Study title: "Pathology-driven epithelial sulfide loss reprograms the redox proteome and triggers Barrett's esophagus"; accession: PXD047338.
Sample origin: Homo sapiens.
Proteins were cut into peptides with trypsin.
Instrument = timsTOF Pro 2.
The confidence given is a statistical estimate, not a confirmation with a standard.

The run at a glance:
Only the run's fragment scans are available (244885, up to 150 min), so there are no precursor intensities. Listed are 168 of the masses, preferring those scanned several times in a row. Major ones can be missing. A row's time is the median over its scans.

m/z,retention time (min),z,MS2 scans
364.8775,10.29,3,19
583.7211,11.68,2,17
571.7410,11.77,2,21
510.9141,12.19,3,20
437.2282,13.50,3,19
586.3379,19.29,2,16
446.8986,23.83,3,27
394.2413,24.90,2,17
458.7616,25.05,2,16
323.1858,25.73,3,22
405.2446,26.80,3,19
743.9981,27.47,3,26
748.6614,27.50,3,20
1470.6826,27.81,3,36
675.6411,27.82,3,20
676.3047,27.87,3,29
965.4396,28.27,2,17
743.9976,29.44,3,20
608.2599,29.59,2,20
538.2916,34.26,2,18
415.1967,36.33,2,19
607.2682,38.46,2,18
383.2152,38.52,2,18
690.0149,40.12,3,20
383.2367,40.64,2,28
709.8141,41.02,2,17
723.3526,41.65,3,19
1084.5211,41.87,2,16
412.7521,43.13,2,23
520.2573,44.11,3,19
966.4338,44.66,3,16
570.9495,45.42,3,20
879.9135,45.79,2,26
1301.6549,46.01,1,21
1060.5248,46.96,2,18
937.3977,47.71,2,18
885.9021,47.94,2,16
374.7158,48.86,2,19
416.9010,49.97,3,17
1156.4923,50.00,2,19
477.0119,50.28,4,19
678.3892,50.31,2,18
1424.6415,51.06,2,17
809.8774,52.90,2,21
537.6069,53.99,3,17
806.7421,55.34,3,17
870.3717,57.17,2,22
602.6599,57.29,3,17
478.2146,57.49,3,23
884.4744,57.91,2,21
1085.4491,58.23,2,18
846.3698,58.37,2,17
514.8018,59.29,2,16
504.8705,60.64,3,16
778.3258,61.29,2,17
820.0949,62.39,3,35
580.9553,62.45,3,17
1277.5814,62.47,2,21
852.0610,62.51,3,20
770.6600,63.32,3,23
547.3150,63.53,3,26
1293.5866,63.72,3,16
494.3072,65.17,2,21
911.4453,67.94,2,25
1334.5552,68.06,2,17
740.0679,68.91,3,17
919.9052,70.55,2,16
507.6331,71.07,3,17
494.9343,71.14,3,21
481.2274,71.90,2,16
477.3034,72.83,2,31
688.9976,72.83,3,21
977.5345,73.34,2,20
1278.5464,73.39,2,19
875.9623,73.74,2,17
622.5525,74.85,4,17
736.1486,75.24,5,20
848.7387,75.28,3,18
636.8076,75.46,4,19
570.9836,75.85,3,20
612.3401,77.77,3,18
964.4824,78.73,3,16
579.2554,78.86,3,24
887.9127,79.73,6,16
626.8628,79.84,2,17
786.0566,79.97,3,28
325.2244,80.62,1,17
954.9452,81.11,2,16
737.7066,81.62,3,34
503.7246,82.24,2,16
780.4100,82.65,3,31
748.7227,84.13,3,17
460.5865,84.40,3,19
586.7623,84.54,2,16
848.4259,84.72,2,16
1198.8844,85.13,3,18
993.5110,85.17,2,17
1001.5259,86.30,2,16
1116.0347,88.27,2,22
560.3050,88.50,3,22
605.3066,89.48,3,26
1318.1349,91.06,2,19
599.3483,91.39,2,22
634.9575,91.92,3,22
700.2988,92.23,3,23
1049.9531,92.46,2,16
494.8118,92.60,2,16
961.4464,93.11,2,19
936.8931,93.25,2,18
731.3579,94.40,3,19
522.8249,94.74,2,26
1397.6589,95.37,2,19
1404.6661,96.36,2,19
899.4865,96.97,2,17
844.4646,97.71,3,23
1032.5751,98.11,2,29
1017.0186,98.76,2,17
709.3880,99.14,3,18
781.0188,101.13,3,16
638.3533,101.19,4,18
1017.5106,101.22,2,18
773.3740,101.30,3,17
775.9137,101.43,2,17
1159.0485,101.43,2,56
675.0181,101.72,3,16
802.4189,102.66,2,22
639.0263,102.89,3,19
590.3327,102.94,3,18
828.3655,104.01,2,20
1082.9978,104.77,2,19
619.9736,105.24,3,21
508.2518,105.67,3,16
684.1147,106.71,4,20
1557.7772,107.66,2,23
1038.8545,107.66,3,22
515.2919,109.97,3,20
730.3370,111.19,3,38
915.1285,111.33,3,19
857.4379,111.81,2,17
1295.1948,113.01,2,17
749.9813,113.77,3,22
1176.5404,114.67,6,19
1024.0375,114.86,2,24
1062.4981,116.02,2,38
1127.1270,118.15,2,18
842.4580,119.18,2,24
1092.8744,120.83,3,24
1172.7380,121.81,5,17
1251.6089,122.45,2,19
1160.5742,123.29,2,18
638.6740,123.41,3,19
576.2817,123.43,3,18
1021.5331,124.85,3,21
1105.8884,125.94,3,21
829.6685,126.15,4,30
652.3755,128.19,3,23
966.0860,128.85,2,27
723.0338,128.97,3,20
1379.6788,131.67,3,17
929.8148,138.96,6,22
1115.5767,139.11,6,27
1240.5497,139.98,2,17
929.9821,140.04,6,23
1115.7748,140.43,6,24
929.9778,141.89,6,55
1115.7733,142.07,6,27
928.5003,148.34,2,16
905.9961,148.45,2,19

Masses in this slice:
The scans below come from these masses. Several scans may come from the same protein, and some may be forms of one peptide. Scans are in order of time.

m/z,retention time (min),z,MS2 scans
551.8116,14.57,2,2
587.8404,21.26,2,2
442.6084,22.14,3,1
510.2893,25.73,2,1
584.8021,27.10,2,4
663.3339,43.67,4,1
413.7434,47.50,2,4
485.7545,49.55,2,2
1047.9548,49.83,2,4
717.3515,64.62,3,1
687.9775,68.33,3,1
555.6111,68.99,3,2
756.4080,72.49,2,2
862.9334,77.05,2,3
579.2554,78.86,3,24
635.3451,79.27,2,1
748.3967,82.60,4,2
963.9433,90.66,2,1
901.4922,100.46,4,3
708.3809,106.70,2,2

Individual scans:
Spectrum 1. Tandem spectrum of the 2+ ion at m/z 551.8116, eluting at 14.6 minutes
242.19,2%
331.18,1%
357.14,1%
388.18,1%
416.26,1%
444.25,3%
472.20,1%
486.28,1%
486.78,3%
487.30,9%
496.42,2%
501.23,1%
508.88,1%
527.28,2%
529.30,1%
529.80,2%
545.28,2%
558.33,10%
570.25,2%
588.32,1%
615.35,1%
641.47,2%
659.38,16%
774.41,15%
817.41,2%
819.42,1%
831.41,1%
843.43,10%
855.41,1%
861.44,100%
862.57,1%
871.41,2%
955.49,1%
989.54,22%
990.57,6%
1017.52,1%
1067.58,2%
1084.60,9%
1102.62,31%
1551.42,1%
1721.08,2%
Ranked matches: {"LKSDTAAAAVR": "99%"}
From: Ubiquitin-like modifier-activating enzyme 1 (UBA1, P22314)
Assignments:
- 861.44: y9
- 1102.62: precursor
- 989.54: y10
- 659.38: y7
- 774.41: y8
- 843.43: y9-H2O
- 558.33: y6
- 487.30: y5
- 444.25: b4
- 242.19: b2
- 527.28: b5-H2O
- 416.26: y4

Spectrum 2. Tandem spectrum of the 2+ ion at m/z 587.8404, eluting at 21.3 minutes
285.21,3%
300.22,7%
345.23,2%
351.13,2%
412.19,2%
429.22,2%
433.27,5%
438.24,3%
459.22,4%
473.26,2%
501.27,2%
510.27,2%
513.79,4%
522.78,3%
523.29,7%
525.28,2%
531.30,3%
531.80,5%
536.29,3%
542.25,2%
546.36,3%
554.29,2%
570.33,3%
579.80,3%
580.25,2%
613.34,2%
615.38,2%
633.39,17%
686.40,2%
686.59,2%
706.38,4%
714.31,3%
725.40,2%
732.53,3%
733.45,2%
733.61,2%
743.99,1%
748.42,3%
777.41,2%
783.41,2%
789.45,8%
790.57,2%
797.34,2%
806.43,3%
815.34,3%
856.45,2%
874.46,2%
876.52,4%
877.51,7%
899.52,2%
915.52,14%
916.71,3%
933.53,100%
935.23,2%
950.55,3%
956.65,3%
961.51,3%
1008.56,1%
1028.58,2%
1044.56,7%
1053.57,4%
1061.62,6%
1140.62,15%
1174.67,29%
Ranked matches: {"LQGSGVSLASKK": "99%"}
From: Neuroblast differentiation-associated protein AHNAK (AHNAK, Q09666)
Assignments:
- 933.53: y10
- 1174.67: precursor
- 633.39: y6
- 915.52: y10-H2O
- 1044.56: y11-NH3
- 1061.62: y11
- 433.27: y4
- 876.52: y9
- 546.36: y5
- 522.78: y11-NH3^2+
- 531.30: y11^2+
- 615.38: y6-H2O
- 1028.58: b11

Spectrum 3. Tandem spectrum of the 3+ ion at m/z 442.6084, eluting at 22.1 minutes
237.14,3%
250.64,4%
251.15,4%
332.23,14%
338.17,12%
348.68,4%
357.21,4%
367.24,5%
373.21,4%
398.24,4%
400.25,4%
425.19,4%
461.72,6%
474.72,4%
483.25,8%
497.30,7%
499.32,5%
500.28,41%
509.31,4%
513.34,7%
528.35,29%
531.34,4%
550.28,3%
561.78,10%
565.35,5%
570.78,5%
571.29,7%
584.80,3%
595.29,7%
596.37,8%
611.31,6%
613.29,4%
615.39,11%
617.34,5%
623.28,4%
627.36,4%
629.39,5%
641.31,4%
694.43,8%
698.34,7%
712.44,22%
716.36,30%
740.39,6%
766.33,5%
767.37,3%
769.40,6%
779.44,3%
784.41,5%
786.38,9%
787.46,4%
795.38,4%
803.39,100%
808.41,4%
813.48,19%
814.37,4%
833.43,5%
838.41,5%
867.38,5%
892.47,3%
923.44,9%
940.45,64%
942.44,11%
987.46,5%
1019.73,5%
Ranked matches: {"LKATVTPSPVKGK": "90%"}
From: Nuclear ubiquitous casein and cyclin-dependent kinase substrate 1 (NUCKS1, Q9H1E3)
Assignments:
- 528.35: y5
- 712.44: y7
- 813.48: y8
- 332.23: y3
- 615.39: y6
- 694.43: y7-H2O
- 596.37: b6-H2O
- 513.34: b5
- 398.24: y8-H2O^2+

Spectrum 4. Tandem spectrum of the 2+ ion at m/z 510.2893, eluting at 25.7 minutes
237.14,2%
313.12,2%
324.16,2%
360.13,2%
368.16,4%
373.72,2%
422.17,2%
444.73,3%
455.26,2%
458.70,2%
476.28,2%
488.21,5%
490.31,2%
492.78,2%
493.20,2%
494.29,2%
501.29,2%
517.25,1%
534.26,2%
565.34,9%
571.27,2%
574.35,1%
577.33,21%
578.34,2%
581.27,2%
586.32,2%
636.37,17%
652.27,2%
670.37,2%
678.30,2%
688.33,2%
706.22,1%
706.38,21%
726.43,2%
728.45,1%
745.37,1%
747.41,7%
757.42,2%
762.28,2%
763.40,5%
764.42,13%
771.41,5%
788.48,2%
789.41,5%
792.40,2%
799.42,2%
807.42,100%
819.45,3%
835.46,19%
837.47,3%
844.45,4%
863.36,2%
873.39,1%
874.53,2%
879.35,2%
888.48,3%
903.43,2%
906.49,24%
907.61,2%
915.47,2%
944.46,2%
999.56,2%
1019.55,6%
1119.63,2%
Ranked matches: {"IVTETVTTR": "99%"}
From: Collagen alpha-1(XVII) chain (COL17A1, Q9UMD9)
Assignments:
- 807.42: y7
- 906.49: y8
- 706.38: y6
- 577.33: y5
- 789.41: y7-H2O
- 888.48: y8-H2O
- 476.28: y4
- 501.29: precursor-H2O^2+

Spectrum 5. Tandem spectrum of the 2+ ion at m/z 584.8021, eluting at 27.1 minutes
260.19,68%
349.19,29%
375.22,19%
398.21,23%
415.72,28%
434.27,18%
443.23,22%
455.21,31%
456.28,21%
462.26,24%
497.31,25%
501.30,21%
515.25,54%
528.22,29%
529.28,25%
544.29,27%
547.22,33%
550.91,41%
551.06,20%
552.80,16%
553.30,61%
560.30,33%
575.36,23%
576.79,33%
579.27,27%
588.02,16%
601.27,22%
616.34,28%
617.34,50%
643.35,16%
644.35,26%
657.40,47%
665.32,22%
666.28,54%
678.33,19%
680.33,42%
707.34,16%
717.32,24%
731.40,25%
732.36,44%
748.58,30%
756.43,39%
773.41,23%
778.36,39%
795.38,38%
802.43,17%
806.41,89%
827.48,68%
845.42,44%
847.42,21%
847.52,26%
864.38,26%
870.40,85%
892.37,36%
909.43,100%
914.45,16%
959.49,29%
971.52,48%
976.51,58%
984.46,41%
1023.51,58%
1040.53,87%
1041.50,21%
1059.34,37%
Ranked matches: {"KGLYM(ox)ANDLK": "99%"}
From: Glutathione S-transferase kappa 1 (GSTK1, Q9Y2Q3)
Assignments:
- 909.43: b8
- 1040.53: y9
- 870.40: y7
- 260.19: y2
- 976.51: y9-CH4SO
- 680.33: b6
- 892.37: b8-NH3
- 560.30: y5
- 455.21: b8^2+
- 462.26: b4
- 375.22: y3
- 552.80: precursor-CH4SO^2+
- 707.34: y6

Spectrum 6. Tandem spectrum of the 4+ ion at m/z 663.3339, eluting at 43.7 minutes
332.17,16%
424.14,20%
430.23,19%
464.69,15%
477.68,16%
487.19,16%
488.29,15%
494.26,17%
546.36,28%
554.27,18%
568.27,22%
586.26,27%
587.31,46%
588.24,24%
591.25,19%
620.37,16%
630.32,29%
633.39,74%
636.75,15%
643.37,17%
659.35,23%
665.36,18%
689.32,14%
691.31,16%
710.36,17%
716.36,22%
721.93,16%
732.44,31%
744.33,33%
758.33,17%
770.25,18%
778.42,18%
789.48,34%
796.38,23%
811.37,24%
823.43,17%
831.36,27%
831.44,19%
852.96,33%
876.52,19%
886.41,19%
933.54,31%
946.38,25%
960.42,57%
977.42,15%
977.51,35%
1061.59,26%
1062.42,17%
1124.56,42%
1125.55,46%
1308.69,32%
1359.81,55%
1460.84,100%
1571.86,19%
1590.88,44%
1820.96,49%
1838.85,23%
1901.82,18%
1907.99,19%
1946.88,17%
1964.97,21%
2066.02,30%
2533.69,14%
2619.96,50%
Relative to scan 2, the neutral mass is about 1475.64 Da heavier. Recurring here: scan 2's y5, y6, y9, y10 and y11.
Ranked matches: {"GHYEVTGSDDETGKLQGSGVSLASKK": "90%"}
From: Neuroblast differentiation-associated protein AHNAK (AHNAK, Q09666)
Assignments:
- 1460.84: y15
- 633.39: y6
- 1359.81: y14
- 789.48: y8
- 744.33: b7
- 852.96: y17^2+
- 933.54: y10
- 546.36: y5
- 831.36: b8
- 586.26: b5
- 1061.59: y11
- 946.38: b9
- 1571.86: y16-H2O
- 876.52: y9
- 1901.82: b19-NH3
- 643.37: y13-NH3^2+
- 487.19: b4
- 464.69: b9-H2O^2+

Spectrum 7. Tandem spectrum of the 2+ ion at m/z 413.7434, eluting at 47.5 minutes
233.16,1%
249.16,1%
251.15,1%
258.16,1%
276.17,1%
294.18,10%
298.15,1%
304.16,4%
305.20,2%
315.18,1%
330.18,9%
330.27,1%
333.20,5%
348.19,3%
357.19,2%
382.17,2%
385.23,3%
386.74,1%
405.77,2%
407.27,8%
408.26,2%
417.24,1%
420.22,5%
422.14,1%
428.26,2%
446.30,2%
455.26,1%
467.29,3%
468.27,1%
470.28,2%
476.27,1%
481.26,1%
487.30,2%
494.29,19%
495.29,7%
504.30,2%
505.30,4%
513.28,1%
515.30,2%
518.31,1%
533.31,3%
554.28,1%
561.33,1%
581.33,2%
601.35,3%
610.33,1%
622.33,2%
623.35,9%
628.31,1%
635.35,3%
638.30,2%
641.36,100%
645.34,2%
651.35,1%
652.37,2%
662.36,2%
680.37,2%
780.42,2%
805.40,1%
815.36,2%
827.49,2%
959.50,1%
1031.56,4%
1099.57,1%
Ranked matches: {"GKFSLFK": "99%"}
From: Neuroblast differentiation-associated protein AHNAK (AHNAK, Q09666)
Assignments:
- 641.36: y5
- 494.29: y4
- 294.18: y2
- 330.18: internal FSL-H2O
- 623.35: y5-H2O
- 407.27: y3
- 333.20: b3
- 420.22: b4
- 385.23: y6^2+
- 533.31: b5
- 348.19: internal FSL
- 662.36: b6-H2O
- 680.37: b6
- 305.20: a3
- 515.30: b5-H2O
- 315.18: b3-H2O
- 276.17: y2-H2O

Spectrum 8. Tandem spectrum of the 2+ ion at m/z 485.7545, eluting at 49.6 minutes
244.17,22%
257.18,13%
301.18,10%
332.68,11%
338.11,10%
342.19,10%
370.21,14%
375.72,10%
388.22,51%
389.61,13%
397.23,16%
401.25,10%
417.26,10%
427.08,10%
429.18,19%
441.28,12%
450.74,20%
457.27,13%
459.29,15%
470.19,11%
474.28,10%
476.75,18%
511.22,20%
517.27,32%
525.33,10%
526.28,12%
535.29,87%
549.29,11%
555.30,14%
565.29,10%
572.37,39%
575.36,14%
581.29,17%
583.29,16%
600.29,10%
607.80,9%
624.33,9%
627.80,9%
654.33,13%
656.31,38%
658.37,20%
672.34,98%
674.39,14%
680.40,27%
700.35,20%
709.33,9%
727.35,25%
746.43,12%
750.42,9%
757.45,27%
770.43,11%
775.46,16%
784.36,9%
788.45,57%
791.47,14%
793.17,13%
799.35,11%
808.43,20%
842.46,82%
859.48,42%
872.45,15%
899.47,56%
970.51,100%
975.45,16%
Ranked matches: {"AGGLHFSGPK": "99%"}
From: Neuroblast differentiation-associated protein AHNAK (AHNAK, Q09666)
Assignments:
- 970.51: precursor
- 672.34: y6
- 535.29: y5
- 842.46: y8
- 899.47: y9
- 388.22: y4
- 517.27: y5-H2O
- 727.35: b8
- 244.17: y2
- 429.18: internal HFSG
- 476.75: precursor-H2O^2+
- 583.29: b6
- 370.21: y4-H2O
- 555.30: a6
- 654.33: y6-H2O
- 565.29: b6-H2O
- 301.18: y3
- 709.33: b8-H2O

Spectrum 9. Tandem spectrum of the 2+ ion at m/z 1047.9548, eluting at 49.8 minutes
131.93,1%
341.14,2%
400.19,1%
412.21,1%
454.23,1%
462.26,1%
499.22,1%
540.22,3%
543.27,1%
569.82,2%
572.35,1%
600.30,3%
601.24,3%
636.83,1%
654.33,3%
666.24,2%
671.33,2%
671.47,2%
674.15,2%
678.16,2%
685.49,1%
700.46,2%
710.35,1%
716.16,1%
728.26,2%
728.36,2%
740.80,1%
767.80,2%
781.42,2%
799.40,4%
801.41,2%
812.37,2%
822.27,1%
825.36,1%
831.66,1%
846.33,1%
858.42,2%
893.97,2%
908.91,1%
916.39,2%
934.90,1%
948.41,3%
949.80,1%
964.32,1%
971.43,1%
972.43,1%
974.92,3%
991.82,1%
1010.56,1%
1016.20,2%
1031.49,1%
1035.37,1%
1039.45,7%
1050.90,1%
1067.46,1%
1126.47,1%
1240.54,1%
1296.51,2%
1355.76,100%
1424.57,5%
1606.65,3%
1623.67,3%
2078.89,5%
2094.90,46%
Ranked matches: {"AEASIQAGAGDGEW(diox)EESEVK": "30%"}
From: Neuroblast differentiation-associated protein AHNAK (AHNAK, Q09666), if the peptide is right
Assignments:
- 2094.90: precursor
- 1039.45: precursor-NH3^2+
- 1424.57: y13
- 799.40: b9
- 1606.65: y15-NH3
- 600.30: b6
- 1623.67: y15
- 671.33: b7
- 1296.51: y11
- 728.36: b8
- 341.14: b4-H2O
- 710.35: b8-H2O
- 462.26: y4
- 1067.46: y8
- 972.43: b11 M+1
- 971.43: b11
- 454.23: b5-H2O

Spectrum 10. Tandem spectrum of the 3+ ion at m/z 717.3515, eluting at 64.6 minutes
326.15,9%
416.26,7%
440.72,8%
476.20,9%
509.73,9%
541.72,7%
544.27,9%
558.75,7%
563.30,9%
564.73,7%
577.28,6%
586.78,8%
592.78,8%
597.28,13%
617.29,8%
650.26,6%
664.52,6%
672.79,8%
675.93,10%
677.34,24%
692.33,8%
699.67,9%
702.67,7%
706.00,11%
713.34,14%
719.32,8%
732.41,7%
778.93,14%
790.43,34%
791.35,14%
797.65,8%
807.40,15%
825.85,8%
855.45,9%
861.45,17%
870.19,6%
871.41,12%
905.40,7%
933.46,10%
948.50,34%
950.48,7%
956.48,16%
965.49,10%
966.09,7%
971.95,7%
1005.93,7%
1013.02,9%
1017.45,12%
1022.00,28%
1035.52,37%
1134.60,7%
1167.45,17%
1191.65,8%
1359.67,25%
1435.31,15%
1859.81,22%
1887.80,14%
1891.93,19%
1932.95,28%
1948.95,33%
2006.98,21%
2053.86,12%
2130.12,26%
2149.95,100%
Ranked matches: {"GSGGEW(diox)KGPQVSSALNLDTSK": "70%"}
From: Neuroblast differentiation-associated protein AHNAK (AHNAK, Q09666), if the peptide is right
Assignments:
- 1035.52: y10
- 790.43: y7
- 948.50: y9
- 1948.95: y18
- 677.34: y6
- 1891.93: y17
- 861.45: y8
- 563.30: y5
- 1134.60: y11

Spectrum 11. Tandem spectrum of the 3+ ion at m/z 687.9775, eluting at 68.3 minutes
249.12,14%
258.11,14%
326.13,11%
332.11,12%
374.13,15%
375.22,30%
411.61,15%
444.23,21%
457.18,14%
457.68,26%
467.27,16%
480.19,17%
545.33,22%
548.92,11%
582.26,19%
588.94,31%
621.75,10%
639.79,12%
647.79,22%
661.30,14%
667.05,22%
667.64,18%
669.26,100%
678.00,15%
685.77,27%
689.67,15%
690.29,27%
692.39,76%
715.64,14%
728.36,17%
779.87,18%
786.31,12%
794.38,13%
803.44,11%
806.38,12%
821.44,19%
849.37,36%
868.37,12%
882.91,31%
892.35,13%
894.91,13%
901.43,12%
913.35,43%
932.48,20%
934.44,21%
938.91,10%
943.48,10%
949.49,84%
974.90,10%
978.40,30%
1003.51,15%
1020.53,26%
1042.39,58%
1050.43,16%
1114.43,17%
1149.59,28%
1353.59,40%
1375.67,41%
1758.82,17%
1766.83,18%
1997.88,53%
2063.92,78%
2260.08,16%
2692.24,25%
Ranked matches: {"DRYM(ox)SPM(ox)EAQEFGILDK": "99%"}
From: ATP-dependent Clp protease proteolytic subunit, mitochondrial (CLPP, Q16740)
Assignments:
- 669.26: b5
- 949.49: y8
- 692.39: y6
- 1042.39: b8
- 913.35: b7
- 375.22: y3
- 978.40: b8-CH4SO
- 685.77: b11^2+
- 1020.53: y9
- 545.33: y5
- 374.13: internal PM(ox)E
- 258.11: internal QE
- 457.18: b7^2+
- 326.13: b5-H2O^2+

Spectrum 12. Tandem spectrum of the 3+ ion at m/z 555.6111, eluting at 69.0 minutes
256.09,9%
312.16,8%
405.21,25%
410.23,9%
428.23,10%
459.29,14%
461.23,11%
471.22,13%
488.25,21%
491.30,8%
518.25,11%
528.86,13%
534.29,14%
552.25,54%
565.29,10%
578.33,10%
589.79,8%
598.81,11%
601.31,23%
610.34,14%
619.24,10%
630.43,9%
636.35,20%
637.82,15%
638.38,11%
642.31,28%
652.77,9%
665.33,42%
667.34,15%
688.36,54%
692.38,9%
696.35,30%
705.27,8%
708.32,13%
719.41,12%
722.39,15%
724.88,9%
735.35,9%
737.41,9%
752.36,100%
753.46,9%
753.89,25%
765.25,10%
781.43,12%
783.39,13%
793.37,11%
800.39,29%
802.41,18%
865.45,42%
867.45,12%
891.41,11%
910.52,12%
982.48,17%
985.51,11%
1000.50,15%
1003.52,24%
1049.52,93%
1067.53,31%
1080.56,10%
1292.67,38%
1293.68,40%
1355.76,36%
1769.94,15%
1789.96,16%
Ranked matches: unidentified

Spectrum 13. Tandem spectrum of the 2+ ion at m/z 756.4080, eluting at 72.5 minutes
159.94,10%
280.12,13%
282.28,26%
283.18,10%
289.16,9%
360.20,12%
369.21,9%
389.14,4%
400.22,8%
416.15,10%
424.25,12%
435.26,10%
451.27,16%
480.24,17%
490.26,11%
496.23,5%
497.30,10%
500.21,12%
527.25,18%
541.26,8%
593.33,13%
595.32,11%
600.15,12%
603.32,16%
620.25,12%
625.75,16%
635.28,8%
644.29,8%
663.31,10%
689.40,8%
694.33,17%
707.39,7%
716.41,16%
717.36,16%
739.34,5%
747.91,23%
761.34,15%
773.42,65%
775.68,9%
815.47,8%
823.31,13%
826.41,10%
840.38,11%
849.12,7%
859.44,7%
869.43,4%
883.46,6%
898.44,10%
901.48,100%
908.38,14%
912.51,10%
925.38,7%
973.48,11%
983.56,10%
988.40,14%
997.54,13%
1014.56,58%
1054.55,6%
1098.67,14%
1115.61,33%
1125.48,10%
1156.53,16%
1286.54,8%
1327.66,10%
Ranked matches: {"(pyro)-QSVVTLQGSAVVANR": "99%"}
From: Protein phosphatase Slingshot homolog 3 (SSH3, Q8TE77)
Assignments:
- 901.48: y9
- 773.42: y8
- 1014.56: y10
- 1115.61: y11
- 480.24: b5-H2O
- 716.41: y7
- 593.33: b6-H2O
- 997.54: y10-NH3
- 280.12: b3-H2O
- 360.20: y3
- 289.16: y2
- 883.46: b9

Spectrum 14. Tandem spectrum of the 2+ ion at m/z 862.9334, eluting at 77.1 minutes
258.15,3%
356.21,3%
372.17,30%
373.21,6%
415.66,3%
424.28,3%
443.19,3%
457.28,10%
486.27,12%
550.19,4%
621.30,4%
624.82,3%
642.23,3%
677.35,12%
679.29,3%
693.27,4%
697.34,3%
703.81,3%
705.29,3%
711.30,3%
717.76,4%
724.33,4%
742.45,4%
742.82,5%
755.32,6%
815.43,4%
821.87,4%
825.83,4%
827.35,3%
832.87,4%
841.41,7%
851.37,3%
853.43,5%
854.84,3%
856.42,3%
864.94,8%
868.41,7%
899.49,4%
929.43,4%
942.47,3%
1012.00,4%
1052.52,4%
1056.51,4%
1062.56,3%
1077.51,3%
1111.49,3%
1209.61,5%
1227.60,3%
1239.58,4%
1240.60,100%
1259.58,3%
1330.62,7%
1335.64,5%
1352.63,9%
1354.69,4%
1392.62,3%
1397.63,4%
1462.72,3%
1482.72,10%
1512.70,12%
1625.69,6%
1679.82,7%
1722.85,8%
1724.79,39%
Ranked matches: {"LEELPEDDANLLPEK": "90%"}
From: Transmembrane protein 79 (TMEM79, Q9BSE2)
Assignments:
- 1240.60: y11
- 372.17: b3
- 677.35: y12^2+
- 1482.72: y13
- 373.21: y3
- 1335.64: b12-NH3
- 899.49: y8
- 1239.58: b11
- 258.15: y2-H2O

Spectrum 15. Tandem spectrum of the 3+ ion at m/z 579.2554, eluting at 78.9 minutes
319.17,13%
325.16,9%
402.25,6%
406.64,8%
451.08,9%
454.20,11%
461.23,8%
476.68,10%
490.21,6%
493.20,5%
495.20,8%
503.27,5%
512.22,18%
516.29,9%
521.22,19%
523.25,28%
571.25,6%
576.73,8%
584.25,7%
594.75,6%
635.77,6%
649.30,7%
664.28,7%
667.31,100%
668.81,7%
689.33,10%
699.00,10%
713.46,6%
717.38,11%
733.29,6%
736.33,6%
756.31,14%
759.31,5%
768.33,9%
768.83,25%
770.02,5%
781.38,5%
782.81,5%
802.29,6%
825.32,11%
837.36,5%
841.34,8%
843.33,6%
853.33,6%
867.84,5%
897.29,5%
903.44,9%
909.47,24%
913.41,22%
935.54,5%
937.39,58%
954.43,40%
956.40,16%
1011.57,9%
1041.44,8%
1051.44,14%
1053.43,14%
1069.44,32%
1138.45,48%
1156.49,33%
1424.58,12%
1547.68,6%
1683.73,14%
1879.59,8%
Ranked matches: not identified

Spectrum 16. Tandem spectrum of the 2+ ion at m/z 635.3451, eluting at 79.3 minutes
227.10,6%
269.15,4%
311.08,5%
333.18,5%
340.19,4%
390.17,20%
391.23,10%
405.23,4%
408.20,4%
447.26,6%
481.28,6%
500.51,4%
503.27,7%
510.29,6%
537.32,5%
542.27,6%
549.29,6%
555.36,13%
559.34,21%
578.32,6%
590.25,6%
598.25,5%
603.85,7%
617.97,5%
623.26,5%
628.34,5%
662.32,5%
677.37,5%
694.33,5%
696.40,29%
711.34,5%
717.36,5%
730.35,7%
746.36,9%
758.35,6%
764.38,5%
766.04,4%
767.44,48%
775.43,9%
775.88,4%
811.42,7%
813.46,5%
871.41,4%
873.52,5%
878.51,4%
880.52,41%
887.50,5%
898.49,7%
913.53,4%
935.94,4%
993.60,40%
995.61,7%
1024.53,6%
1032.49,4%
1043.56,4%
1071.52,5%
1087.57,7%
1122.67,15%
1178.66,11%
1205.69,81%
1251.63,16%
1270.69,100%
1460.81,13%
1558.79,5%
Ranked matches: {"M(ox)ELLAHLLGEK": "99%"}
From: Glutathione S-transferase kappa 1 (GSTK1, Q9Y2Q3)
Assignments:
- 767.44: y7
- 880.52: y8
- 993.60: y9
- 696.40: y6
- 559.34: y5
- 390.17: b3
- 1122.67: y10
- 510.29: b5-CH4SO
- 711.34: b6
- 873.52: b8-CH4SO
- 333.18: y3
- 340.19: y6-NH3^2+

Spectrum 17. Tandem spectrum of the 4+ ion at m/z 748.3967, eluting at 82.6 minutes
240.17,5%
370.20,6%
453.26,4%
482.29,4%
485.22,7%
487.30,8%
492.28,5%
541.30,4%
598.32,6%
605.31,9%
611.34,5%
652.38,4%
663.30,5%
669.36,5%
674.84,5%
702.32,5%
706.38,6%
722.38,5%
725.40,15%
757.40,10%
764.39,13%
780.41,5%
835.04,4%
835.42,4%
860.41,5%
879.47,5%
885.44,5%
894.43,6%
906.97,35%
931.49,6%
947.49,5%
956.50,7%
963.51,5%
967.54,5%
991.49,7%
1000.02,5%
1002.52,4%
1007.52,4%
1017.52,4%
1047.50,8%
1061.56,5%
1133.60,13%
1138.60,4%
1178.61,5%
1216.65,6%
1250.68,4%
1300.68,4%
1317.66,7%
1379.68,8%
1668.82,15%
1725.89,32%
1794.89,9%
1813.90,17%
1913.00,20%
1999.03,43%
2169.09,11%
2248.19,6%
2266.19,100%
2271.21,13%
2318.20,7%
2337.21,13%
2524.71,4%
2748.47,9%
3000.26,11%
Ranked matches: {"GGQIGLQAPGLSVSGPQGHLESGSGKVTFPK": "90%"}
From: Neuroblast differentiation-associated protein AHNAK (AHNAK, Q09666)
Assignments:
- 2266.19: y23
- 1999.03: y20
- 906.97: y18^2+
- 1725.89: y17
- 725.40: b8
- 2337.21: y24
- 1133.60: y23^2+
- 2169.09: y22
- 2748.47: y28
- 1794.89: y18-H2O
- 956.50: y19^2+
- 991.49: y20-NH3^2+
- 2248.19: y23-H2O
- 879.47: b10
- 1061.56: b12-H2O
- 1000.02: y20^2+
- 947.49: y19-H2O^2+
- 492.28: y4
- 722.38: y14^2+
- 541.30: internal PGLSVS
- 1300.68: b28^2+

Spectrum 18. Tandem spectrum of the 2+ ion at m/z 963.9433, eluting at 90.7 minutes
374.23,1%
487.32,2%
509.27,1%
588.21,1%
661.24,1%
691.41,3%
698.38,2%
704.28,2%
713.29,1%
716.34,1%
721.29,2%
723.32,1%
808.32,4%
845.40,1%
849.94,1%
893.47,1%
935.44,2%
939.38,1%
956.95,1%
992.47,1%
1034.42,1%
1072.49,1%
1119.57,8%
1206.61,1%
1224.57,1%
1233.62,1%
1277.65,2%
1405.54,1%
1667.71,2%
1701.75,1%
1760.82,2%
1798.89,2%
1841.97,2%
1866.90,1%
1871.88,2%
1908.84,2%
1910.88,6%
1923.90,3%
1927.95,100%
Ranked matches: {"GPAFNM(diox)ASPESDFGINLK": "90%"}
From: Neuroblast differentiation-associated protein AHNAK (AHNAK, Q09666)
Assignments:
- 1119.57: y10
- 808.32: b8
- 691.41: y6
- 721.29: b7
- 487.32: y4
- 1277.65: y12
- 935.44: y17^2+
- 1667.71: b16
- 1701.75: y15
- 1206.61: y11
- 1034.42: b10
- 893.47: y8

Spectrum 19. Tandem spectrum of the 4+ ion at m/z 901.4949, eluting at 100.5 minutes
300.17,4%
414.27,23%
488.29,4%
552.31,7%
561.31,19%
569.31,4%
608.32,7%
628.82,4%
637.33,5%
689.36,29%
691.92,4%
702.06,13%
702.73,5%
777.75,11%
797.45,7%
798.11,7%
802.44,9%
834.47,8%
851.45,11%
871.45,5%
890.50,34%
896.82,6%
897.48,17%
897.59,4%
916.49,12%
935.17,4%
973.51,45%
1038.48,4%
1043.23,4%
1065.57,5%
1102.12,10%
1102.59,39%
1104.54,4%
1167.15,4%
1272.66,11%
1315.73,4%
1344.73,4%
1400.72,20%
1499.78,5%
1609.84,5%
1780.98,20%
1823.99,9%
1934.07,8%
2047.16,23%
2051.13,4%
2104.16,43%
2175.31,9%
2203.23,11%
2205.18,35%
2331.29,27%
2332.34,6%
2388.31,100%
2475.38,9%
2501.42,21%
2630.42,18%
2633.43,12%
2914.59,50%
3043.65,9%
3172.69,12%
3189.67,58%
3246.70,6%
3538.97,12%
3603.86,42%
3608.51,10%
Ranked matches: {"VKGSLGATGEIKGPTVGGGLPGIGVQGLEGNLQM(ox)PGIK": "90%"}
From: Neuroblast differentiation-associated protein AHNAK (AHNAK, Q09666)
Assignments:
- 2388.31: b27
- 3189.67: b34
- 2914.59: b32
- 973.51: y9
- 2104.16: b24
- 890.50: b20^2+
- 689.36: y6
- 2331.29: b26
- 414.27: y4
- 2047.16: b23
- 2501.42: b28
- 1400.72: y13
- 561.31: y5
- 2630.42: b29
- 702.06: b24^3+
- 916.49: y8
- 3172.69: b34-NH3
- 2203.23: b25
- 1272.66: y12
- 1102.12: b25^2+
- 3043.65: y32-H2O
- 802.44: y7
- 1823.99: y18
- 834.47: b28^3+
- 1934.07: b22
- 608.32: y11^2+
- 552.31: internal PGIGVQ
- 1499.78: y14
- 1315.73: b29^2+

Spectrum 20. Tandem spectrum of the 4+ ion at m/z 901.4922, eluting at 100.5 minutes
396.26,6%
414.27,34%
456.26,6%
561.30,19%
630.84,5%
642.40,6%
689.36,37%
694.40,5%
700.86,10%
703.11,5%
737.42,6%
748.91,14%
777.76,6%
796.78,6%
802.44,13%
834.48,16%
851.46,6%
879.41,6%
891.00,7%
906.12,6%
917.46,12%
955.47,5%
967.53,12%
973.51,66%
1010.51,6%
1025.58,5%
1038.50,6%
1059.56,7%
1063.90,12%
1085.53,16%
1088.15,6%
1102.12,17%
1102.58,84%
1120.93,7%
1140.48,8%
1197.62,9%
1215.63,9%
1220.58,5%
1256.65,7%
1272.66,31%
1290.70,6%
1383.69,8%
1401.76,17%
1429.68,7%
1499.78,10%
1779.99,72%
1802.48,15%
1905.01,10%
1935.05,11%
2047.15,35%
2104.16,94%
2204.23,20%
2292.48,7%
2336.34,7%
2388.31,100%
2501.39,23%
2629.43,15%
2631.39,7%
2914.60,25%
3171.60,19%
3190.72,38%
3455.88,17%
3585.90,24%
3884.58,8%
Same precursor as scan 19 and at about the same time. Recurring here: that scan's b32, y4, y5, y6, y7, y9, y12 and y14.
Ranked matches: {"VKGSLGATGEIKGPTVGGGLPGIGVQGLEGNLQM(ox)PGIK": "90%"}
From: Neuroblast differentiation-associated protein AHNAK (AHNAK, Q09666)
Assignments:
- 2388.31: b27
- 2104.16: b24
- 1779.99: b20
- 973.51: y9
- 689.36: y6
- 2047.15: b23
- 414.27: y4
- 1272.66: y12
- 2914.60: b32
- 2501.39: b28
- 561.30: y5
- 1102.12: b25^2+
- 834.48: b28^3+
- 1085.53: y10-NH3
- 802.44: y7
- 967.53: b22^2+
- 1063.90: b34^3+
- 1499.78: y14
- 700.86: y13^2+
- 1197.62: y11-H2O
- 1215.63: y11
- 1383.69: y13-NH3
- 796.78: b27^3+
- 396.26: y4-H2O
- 777.76: b26^3+

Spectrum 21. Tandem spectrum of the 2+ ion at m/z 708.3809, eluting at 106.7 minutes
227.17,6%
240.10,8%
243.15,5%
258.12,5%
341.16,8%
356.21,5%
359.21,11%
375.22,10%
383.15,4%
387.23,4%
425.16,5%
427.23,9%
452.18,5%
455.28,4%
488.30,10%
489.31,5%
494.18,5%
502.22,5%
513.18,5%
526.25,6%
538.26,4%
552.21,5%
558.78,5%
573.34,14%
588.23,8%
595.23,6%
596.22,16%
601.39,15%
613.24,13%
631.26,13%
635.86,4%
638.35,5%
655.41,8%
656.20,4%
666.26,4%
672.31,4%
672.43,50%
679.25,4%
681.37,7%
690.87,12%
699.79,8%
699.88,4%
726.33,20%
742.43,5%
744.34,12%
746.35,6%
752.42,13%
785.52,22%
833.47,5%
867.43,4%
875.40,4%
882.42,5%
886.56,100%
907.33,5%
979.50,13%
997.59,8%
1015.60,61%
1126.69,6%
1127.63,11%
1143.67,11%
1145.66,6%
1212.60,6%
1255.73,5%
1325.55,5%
Ranked matches: {"(ac)-TEQETLALLEVK": "99%"}
From: Transmembrane protein 79 (TMEM79, Q9BSE2)
Assignments:
- 886.56: y8
- 1015.60: y9
- 672.43: y6
- 785.52: y7
- 726.33: b6-H2O
- 601.39: y5
- 613.24: b5-H2O
- 631.26: b5
- 744.34: b6
- 1143.67: y10
- 375.22: y3
- 997.59: y9-H2O
- 655.41: y6-NH3
- 513.18: b4-NH3
- 699.88: precursor-NH3^2+
- 383.15: b3-H2O

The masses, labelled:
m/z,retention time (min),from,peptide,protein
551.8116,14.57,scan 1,LKSDTAAAAVR,UBA1
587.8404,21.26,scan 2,LQGSGVSLASKK,AHNAK
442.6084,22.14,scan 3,LKATVTPSPVKGK,NUCKS1
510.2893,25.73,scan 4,IVTETVTTR,COL17A1
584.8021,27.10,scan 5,KGLYM(ox)ANDLK,GSTK1
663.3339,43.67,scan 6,GHYEVTGSDDETGKLQGSGVSLASKK,AHNAK
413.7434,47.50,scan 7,GKFSLFK,AHNAK
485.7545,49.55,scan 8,AGGLHFSGPK,AHNAK
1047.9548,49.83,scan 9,AEASIQAGAGDGEW(diox)EESEVK (only a guess),"AHNAK, if the peptide is right"
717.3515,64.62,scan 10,GSGGEW(diox)KGPQVSSALNLDTSK (uncertain),"AHNAK, if the peptide is right"
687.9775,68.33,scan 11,DRYM(ox)SPM(ox)EAQEFGILDK,CLPP
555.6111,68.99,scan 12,unknown,-
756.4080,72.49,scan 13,(pyro)-QSVVTLQGSAVVANR,SSH3
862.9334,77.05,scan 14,LEELPEDDANLLPEK,TMEM79
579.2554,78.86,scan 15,unknown,-
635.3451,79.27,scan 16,M(ox)ELLAHLLGEK,GSTK1
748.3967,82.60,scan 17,GGQIGLQAPGLSVSGPQGHLESGSGKVTFPK,AHNAK
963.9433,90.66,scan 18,GPAFNM(diox)ASPESDFGINLK,AHNAK
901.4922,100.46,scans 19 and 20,VKGSLGATGEIKGPTVGGGLPGIGVQGLEGNLQM(ox)PGIK,AHNAK
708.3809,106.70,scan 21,(ac)-TEQETLALLEVK,TMEM79

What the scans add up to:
- Scans 2, 6, 7, 8, 17, 18, 19 and 20: 7 peptides of Neuroblast differentiation-associated protein AHNAK (AHNAK, Q09666). These scans cover residues 5461-5498, 5545-5562, 5614-5623, 5630-5660, 5766-5772 and 5834-5859 of its 5890 residues. Scans 9 and 10 may belong here too.
- Scans 5 and 16: 2 peptides of Glutathione S-transferase kappa 1 (GSTK1, Q9Y2Q3). These scans cover residues 62-71 and 203-213 of its 226 residues.
- Scans 14 and 21: 2 peptides of Transmembrane protein 79 (TMEM79, Q9BSE2). These scans cover residues 2-13 and 110-124 of its 394 residues.